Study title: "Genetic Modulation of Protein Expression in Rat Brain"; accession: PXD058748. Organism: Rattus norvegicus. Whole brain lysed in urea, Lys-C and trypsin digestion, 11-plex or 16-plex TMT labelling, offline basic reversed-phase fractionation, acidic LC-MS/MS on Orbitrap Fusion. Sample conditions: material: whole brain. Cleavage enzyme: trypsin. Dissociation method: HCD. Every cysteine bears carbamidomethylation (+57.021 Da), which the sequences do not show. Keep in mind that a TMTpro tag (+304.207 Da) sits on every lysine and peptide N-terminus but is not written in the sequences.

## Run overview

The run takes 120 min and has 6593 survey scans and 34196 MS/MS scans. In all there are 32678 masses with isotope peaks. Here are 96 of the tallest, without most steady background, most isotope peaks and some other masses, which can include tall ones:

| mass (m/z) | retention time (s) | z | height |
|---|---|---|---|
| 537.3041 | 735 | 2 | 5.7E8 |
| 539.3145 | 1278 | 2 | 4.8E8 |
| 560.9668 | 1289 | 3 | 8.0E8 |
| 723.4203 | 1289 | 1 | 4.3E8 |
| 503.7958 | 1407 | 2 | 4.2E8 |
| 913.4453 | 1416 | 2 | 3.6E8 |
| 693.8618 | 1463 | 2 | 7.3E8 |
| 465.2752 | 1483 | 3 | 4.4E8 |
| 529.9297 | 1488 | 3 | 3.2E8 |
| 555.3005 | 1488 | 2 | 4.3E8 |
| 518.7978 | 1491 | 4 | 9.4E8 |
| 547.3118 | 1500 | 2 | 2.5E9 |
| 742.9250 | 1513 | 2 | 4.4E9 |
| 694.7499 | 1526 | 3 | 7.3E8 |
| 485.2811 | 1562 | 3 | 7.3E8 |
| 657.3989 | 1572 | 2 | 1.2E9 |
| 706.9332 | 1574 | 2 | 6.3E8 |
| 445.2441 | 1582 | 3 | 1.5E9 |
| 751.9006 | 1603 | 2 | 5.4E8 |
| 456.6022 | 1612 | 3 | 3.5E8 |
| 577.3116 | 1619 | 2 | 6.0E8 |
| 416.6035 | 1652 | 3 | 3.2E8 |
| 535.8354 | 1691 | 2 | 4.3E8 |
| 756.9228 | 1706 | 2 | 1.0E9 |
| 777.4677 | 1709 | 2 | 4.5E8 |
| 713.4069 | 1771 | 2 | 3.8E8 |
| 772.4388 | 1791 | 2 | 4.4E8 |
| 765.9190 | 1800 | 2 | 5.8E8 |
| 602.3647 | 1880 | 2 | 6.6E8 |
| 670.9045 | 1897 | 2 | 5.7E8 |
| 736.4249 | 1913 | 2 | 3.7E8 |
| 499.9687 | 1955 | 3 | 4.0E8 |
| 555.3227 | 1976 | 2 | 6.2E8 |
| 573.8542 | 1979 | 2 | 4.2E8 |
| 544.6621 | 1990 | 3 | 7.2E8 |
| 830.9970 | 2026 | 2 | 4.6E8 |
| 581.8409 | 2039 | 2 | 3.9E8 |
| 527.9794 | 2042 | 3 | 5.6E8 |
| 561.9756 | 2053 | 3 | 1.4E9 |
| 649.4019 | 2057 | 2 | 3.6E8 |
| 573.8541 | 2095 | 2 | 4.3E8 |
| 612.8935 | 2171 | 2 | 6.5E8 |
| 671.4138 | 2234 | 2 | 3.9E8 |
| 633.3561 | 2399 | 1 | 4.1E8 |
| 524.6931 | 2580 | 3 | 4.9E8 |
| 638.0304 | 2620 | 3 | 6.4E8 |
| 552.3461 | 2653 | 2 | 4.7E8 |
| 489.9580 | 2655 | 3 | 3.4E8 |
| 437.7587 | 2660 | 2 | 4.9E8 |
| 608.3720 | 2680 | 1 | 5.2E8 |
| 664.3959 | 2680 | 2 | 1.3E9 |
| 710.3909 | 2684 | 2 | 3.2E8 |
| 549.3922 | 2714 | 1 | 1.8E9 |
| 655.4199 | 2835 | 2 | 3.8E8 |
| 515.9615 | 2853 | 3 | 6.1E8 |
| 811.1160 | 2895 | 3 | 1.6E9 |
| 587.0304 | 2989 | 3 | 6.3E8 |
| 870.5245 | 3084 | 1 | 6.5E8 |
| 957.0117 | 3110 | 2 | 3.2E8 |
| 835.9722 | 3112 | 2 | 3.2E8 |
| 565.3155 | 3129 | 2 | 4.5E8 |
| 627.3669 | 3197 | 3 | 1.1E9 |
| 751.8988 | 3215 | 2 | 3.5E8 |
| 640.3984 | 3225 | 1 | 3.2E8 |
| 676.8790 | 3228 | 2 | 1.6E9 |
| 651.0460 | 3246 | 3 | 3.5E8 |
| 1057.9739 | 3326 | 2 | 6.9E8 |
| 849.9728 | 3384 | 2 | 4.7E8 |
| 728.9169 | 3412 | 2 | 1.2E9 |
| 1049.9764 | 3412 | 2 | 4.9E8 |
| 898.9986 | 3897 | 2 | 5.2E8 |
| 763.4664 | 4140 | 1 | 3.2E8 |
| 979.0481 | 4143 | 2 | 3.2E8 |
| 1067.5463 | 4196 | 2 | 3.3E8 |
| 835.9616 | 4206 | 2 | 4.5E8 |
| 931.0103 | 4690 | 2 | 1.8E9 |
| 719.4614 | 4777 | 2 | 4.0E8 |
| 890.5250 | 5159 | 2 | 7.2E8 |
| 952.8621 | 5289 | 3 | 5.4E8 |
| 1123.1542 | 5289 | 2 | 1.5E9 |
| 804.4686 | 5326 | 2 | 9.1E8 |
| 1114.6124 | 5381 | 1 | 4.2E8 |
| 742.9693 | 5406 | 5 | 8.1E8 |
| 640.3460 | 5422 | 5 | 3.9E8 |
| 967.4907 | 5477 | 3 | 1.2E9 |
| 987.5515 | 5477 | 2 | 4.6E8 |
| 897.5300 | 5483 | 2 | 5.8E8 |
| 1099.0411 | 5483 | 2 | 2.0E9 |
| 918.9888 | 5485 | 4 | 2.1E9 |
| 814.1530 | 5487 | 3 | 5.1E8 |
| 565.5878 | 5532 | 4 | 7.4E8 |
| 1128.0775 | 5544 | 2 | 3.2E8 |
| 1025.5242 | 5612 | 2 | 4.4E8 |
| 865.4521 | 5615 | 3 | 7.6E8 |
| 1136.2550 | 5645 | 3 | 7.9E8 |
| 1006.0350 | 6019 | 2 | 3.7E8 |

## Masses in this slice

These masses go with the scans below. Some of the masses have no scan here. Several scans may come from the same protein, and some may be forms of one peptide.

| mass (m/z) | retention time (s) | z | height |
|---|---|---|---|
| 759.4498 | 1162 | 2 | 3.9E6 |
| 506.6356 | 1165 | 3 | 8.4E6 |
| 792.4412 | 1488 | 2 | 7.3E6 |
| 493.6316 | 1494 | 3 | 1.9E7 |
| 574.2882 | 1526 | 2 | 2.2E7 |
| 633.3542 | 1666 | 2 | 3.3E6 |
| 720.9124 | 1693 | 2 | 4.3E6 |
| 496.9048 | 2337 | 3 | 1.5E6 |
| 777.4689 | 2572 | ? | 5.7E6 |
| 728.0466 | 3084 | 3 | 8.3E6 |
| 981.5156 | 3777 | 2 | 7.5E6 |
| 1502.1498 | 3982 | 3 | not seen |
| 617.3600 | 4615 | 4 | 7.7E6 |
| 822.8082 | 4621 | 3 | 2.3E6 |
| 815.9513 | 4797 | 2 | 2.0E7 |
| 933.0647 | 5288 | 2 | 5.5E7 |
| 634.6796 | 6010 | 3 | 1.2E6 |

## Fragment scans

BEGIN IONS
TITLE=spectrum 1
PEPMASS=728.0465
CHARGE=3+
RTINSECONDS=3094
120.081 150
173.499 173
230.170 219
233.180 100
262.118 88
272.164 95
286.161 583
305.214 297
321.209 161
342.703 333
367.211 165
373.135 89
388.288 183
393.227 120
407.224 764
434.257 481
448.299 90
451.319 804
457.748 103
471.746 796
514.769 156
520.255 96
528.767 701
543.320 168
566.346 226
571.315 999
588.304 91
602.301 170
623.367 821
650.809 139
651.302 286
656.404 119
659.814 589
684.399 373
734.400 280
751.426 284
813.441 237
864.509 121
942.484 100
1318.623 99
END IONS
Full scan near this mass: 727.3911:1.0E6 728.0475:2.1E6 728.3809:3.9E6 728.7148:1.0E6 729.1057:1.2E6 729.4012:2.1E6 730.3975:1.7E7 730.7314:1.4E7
Putative peptide: EHLEENFDIQGDK
Confidence in the match: 99%
Runners-up: none
Source protein: Pleckstrin and Sec7 domain containing 3 (Psd3, A0A8I5Y8H6)
What each peak is: imm F (120.081) | int NF (262.118) | b2 2+ (286.161) | intact tag (305.214) | b3 2+ (342.703) | y4-H2O 2+ (367.211) | int EEN (373.135) | b4 2+ (407.224) | b1 (434.257) | y1 (451.319) | b5 2+ (471.746) | b6-NH3 2+ (520.255) | b6 2+ (528.767) | a2 (543.320) | y2 (566.346) | b2 (571.315) | b7 2+ (602.301) | y3 (623.367) | b8-H2O 2+ (650.809) | b8-NH3 2+ (651.302) | a3 (656.404) | b8 2+ (659.814) | b3 (684.399) | y4-NH3 (734.400) | y4 (751.426) | b4 (813.441) | y5 (864.509) | b5 (942.484) | b8 (1318.623)

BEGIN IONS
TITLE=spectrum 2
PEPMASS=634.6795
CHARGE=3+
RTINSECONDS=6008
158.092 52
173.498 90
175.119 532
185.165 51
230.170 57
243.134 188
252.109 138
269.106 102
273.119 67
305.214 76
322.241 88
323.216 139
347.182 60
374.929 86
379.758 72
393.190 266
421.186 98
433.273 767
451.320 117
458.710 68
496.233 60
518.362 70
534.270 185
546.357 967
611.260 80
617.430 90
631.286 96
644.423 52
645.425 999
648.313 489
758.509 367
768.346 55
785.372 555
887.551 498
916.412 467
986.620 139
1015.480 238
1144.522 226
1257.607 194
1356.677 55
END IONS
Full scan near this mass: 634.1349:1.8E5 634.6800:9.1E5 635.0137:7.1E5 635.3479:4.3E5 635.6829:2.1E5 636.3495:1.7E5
Putative peptide: QLVLEVMHNLMDR
Confidence in the match: 99%
Runners-up: none
Source protein: EFR3 homolog A (Efr3a, A0ABK0LXL3)
What each peak is: y1-NH3 (158.092) | y1 (175.119) | int LE (243.134) | int HN (252.109) | int MH (269.106) | y2-NH3 (273.119) | intact tag (305.214) | y6 2+ (393.190) | y3 (421.186) | b1 (433.273) | y7 2+ (458.710) | int MHNL (496.233) | a2 (518.362) | y4 (534.270) | b2 (546.357) | a3 (617.430) | y5-NH3 (631.286) | b3 (645.425) | y5 (648.313) | b4 (758.509) | y6-NH3 (768.346) | y6 (785.372) | b5 (887.551) | y7 (916.412) | b6 (986.620) | y8 (1015.480) | y9 (1144.522) | y10 (1257.607) | y11 (1356.677)

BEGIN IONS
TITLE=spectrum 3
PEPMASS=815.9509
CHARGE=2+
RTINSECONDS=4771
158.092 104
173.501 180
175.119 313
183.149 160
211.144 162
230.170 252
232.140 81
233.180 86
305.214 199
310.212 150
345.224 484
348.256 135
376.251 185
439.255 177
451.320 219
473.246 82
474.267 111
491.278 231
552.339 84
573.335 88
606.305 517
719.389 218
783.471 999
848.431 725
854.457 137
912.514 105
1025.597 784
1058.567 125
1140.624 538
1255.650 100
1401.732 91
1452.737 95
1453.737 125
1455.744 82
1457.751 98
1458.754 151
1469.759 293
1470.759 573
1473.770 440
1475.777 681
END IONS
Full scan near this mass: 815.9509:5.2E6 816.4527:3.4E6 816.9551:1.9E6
Putative peptide: ADDLEPIVELGR
Confidence in the match: 99%
Runners-up: none
Source protein: mitogen-activated protein kinase kinase (Map2k6, A0ABK0M3C5)
What each peak is: y1-NH3 (158.092) | y1 (175.119) | int PI-CO (183.149) | int PI (211.144) | y2 (232.140) | intact tag (305.214) | int PIV (310.212) | y3 (345.224) | a1 (348.256) | b1 (376.251) | int EPIV (439.255) | y4 (474.267) | b2 (491.278) | int PIVEL (552.339) | y5 (573.335) | b3 (606.305) | b4 (719.389) | y7 (783.471) | b5 (848.431) | y8 (912.514) | y9 (1025.597) | b7 (1058.567) | y10 (1140.624) | y11 (1255.650)

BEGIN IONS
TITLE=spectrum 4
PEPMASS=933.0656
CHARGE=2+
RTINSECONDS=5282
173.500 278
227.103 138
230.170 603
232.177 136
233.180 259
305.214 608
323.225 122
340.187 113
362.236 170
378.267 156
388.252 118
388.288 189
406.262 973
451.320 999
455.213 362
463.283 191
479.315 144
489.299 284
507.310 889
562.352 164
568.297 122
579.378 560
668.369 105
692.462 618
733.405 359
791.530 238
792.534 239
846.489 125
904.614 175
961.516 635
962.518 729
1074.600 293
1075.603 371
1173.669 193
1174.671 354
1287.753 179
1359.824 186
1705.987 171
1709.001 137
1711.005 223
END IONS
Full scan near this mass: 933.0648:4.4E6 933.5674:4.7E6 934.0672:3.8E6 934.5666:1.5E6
Putative peptide: TTPELDIVLQK
Confidence in the match: 99%
Runners-up: none
Source protein: Elongator complex protein 1 (Elp1, Q8VHU4)
What each peak is: int PE (227.103) | intact tag (305.214) | int PEL (340.187) | a1 (378.267) | b1 (406.262) | y1 (451.320) | int PELD (455.213) | a2 (479.315) | b2-H2O (489.299) | b2 (507.310) | y2-NH3 (562.352) | int PELDI (568.297) | y2 (579.378) | y3 (692.462) | b4 (733.405) | y4 (791.530) | y4 M+1 (792.534) | b5 (846.489) | y5 (904.614) | b6 (961.516) | b6 M+1 (962.518) | b7 (1074.600) | b7 M+1 (1075.603) | b8 (1173.669)

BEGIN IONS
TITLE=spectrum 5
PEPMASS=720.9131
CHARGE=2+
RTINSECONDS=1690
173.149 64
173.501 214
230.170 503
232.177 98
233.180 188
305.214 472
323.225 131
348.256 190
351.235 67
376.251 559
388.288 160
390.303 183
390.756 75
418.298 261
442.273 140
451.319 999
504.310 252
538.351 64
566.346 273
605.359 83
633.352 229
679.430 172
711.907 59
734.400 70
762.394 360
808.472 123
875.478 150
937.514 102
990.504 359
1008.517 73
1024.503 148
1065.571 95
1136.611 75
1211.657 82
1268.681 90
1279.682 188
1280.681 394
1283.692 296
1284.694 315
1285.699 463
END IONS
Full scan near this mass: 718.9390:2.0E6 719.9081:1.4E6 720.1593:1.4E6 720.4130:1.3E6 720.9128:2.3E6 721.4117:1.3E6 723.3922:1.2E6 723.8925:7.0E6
Putative peptide: AQEELDK
Confidence in the match: 99%
Runners-up: none
Source protein: Brain-enriched guanylate kinase-associated protein (Begain, O88881)
What each peak is: intact tag (305.214) | a1 (348.256) | b1 (376.251) | y1 (451.319) | b2 (504.310) | y2 (566.346) | a3 (605.359) | b3 (633.352) | y3 (679.430) | precursor-H2O 2+ (711.907) | a4 (734.400) | b4 (762.394) | y4 (808.472) | b5 (875.478) | y5 (937.514) | b6 (990.504) | y6 (1065.571)

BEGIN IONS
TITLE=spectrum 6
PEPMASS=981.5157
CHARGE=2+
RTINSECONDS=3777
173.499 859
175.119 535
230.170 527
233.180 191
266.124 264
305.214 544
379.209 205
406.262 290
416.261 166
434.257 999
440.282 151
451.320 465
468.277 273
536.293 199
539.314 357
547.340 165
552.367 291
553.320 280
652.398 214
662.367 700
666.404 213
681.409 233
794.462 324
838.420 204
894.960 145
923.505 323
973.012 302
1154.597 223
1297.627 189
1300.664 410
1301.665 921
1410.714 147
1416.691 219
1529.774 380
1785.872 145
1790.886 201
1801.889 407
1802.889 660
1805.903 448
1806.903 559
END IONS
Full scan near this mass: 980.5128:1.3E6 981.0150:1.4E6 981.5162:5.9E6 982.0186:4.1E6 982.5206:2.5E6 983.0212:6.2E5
Putative peptide: ELDFTEEQIHQIR
Confidence in the match: 99%
Runners-up: none
Source protein: Ankyrin 2 (Ank2, A0A0G2KAS9)
What each peak is: y1 (175.119) | intact tag (305.214) | int QIH (379.209) | a1 (406.262) | y3 (416.261) | b1 (434.257) | y4-NH3 (536.293) | b2 (547.340) | y4 (553.320) | b3 (662.367) | y5 (666.404) | y6 (794.462) | y7 (923.505) | y10 (1300.664)

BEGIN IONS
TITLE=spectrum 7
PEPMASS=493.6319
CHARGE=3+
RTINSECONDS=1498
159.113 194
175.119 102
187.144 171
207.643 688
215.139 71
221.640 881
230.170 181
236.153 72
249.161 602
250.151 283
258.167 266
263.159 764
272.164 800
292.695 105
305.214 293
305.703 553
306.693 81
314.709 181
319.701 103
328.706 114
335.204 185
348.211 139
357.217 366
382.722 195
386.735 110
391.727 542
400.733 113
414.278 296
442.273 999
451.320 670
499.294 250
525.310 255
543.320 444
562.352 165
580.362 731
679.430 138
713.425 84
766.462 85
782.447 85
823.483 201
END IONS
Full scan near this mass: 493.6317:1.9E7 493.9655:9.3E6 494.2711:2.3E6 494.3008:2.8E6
Putative peptide: HTLGSVEK
Confidence in the match: 99%
Runners-up: none
Source protein: TBC1 domain family, member 10b (Predicted) (Tbc1d10b, A6I9M3)
What each peak is: int TL-CO (187.144) | int TL (215.139) | b1 2+ (221.640) | b2-H2O 2+ (263.159) | b2 2+ (272.164) | intact tag (305.214) | b3-H2O 2+ (319.701) | b3 2+ (328.706) | b4-H2O 2+ (348.211) | b4 2+ (357.217) | b5-H2O 2+ (391.727) | b5 2+ (400.733) | a1 (414.278) | b1 (442.273) | y1 (451.320) | b2-H2O (525.310) | b2 (543.320) | y2-H2O (562.352) | y2 (580.362) | y3 (679.430) | b4 (713.425) | y4 (766.462) | b5-H2O (782.447) | y5 (823.483)

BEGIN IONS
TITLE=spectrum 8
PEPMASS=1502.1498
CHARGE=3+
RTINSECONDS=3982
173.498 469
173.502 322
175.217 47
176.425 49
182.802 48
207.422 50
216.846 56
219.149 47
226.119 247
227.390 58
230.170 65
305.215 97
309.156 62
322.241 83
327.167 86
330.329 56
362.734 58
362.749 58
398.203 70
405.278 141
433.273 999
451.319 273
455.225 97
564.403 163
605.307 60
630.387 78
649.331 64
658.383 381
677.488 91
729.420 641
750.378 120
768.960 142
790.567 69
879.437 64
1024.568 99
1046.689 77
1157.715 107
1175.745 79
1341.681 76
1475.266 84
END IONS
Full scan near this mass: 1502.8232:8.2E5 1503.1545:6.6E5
Putative peptide: QPQAPPTPQQTPAPQTQGLPTQAQATPQHQQQLLLK
Confidence in the match: 90%
Runners-up: none
Source protein: AP2-associated protein kinase 1 (Aak1, A0A8I6A6D5)
What each peak is: int PQ (226.119) | intact tag (305.215) | int TPQ-H2O (309.156) | int TPQ (327.167) | int QTPA (398.203) | a1 (405.278) | b1 (433.273) | y1 (451.319) | int TPQQ (455.225) | y2 (564.403) | a3 (630.387) | int PPTPQQ (649.331) | b3 (658.383) | y3 (677.488) | b4 (729.420) | y10 2+ (768.960) | y4 (790.567) | b7 (1024.568) | y6 (1046.689) | y7-NH3 (1157.715)

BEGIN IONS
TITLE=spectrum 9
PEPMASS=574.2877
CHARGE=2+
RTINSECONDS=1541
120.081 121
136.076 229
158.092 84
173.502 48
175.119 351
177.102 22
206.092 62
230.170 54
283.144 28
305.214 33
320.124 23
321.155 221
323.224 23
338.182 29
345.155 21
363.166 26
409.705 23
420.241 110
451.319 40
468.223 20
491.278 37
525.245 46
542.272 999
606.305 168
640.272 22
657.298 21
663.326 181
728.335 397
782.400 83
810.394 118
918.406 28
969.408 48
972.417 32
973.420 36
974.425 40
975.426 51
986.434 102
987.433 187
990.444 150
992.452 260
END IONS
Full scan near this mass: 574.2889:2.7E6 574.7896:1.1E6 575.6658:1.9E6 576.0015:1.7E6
Putative peptide: DADGFYR
Confidence in the match: 99%
Runners-up: none
Source protein: Peripheral-type benzodiazepine receptor-associated protein 1 (Tspoap1, Q9JIR0) (or a close relative)
What each peak is: imm F (120.081) | imm Y (136.076) | y1-NH3 (158.092) | y1 (175.119) | intact tag (305.214) | int DGF (320.124) | y2-NH3 (321.155) | y2 (338.182) | b1 (420.241) | y3-NH3 (468.223) | b2 (491.278) | y4-NH3 (525.245) | y4 (542.272) | b3 (606.305) | y5-NH3 (640.272) | y5 (657.298) | b4 (663.326) | y6 (728.335) | a5 (782.400) | b5 (810.394)

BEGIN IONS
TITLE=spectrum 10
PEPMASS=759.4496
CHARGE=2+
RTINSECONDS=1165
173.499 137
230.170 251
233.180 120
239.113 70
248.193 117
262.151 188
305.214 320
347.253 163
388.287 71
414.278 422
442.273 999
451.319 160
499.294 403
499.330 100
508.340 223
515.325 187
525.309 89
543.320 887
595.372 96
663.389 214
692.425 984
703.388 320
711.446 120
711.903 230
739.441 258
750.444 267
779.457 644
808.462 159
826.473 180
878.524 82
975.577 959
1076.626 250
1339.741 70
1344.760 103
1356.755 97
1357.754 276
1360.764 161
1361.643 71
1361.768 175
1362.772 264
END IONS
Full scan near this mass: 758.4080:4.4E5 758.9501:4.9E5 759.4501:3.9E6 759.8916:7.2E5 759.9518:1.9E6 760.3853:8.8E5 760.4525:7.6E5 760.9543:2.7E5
Putative peptide: HTPVSPSGK
Confidence in the match: 99%
Runners-up: none
Source protein: Ankyrin 2 (Ank2, A0A0G2KAS9)
What each peak is: intact tag (305.214) | a1 (414.278) | b1 (442.273) | y1 (451.319) | y2 (508.340) | a2 (515.325) | b2-H2O (525.309) | b2 (543.320) | y3 (595.372) | y4 (692.425) | a4 (711.446) | b4 (739.441) | precursor-H2O 2+ (750.444) | y5 (779.457) | b5-H2O (808.462) | b5 (826.473) | y6 (878.524) | y7 (975.577) | y8 (1076.626)

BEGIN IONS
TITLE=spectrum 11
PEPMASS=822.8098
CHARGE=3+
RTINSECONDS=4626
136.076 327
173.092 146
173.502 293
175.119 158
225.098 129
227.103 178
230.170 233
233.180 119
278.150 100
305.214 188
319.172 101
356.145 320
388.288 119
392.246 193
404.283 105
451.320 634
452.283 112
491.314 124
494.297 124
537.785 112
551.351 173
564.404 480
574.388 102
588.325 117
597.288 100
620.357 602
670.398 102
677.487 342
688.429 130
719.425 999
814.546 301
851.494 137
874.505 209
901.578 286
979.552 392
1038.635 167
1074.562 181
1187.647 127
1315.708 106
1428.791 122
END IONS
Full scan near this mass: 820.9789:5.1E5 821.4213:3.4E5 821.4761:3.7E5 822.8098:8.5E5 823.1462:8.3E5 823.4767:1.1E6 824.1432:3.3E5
Putative peptide: SVEVPEELQLHSHLLK
Confidence in the match: 99%
Runners-up: none
Source protein: 2-oxoadipate dehydrogenase complex component E1 (Dhtkd1, Q4KLP0)
What each peak is: int HS (225.098) | int PE (227.103) | intact tag (305.214) | int PEE (356.145) | b1 (392.246) | y1 (451.320) | b2 (491.314) | y2 (564.404) | int PEELQ (597.288) | b3 (620.357) | y3 (677.487) | b4 (719.425) | y4 (814.546) | y12 2+ (874.505) | y5 (901.578) | y14-H2O 2+ (979.552) | y6 (1038.635) | b7 (1074.562) | b8 (1187.647) | b9 (1315.708) | b10 (1428.791)

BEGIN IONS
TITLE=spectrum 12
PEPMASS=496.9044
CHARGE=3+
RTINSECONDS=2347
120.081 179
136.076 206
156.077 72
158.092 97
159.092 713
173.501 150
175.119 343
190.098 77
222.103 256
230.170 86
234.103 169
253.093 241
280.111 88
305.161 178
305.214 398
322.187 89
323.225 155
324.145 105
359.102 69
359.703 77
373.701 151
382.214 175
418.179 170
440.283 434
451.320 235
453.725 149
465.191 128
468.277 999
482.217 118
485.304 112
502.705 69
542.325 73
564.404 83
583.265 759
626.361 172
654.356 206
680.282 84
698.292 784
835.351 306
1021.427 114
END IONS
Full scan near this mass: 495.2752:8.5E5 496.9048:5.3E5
Putative peptide: YWHDTCFR
Confidence in the match: 99%
Runners-up: none
Source protein: Four and a half LIM domains protein 1 (Fhl1, Q9WUH4)
What each peak is: imm F (120.081) | imm Y (136.076) | y1-NH3 (158.092) | imm W (159.092) | y1 (175.119) | int HD (253.093) | y2-NH3 (305.161) | intact tag (305.214) | y2 (322.187) | int WH (324.145) | y6 2+ (418.179) | a1 (440.283) | b4 2+ (453.725) | y3-NH3 (465.191) | b1 (468.277) | y3 (482.217) | y7-NH3 2+ (502.705) | y4 (583.265) | a2 (626.361) | b2 (654.356) | y5-H2O (680.282) | y5 (698.292) | y6 (835.351) | y7 (1021.427)

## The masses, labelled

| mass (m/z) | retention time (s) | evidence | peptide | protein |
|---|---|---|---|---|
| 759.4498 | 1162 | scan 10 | HTPVSPSGK | Ank2 |
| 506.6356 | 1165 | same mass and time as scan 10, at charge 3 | HTPVSPSGK | Ank2 |
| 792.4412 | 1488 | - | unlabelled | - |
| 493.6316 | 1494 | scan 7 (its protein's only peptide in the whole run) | HTLGSVEK | Tbc1d10b (rests on one peptide) |
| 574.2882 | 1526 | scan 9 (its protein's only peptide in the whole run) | DADGFYR | Tspoap1 (or a close relative) (rests on one peptide) |
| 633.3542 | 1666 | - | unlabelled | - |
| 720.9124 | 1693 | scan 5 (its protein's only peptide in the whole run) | AQEELDK | Begain (rests on one peptide) |
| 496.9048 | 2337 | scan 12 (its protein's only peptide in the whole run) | YWHDTCFR | Fhl1 (rests on one peptide) |
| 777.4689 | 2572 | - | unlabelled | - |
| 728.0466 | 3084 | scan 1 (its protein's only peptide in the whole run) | EHLEENFDIQGDK | Psd3 (rests on one peptide) |
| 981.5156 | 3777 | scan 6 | ELDFTEEQIHQIR | Ank2 |
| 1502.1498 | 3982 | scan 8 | QPQAPPTPQQTPAPQTQGLPTQAQATPQHQQQLLLK | Aak1 |
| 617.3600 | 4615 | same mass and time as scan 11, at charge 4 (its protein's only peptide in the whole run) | SVEVPEELQLHSHLLK | Dhtkd1 (rests on one peptide) |
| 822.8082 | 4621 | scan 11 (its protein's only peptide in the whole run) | SVEVPEELQLHSHLLK | Dhtkd1 (rests on one peptide) |
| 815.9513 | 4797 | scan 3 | ADDLEPIVELGR | Map2k6 |
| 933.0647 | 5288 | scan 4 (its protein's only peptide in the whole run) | TTPELDIVLQK | Elp1 (rests on one peptide) |
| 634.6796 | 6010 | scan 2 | QLVLEVMHNLMDR | Efr3a |

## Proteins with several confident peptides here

- Scans 6 and 10: 2 peptides of Ankyrin 2 (Ank2, A0A0G2KAS9). These scans cover residues 1909-1917 and 3597-3609 of its 4013 residues.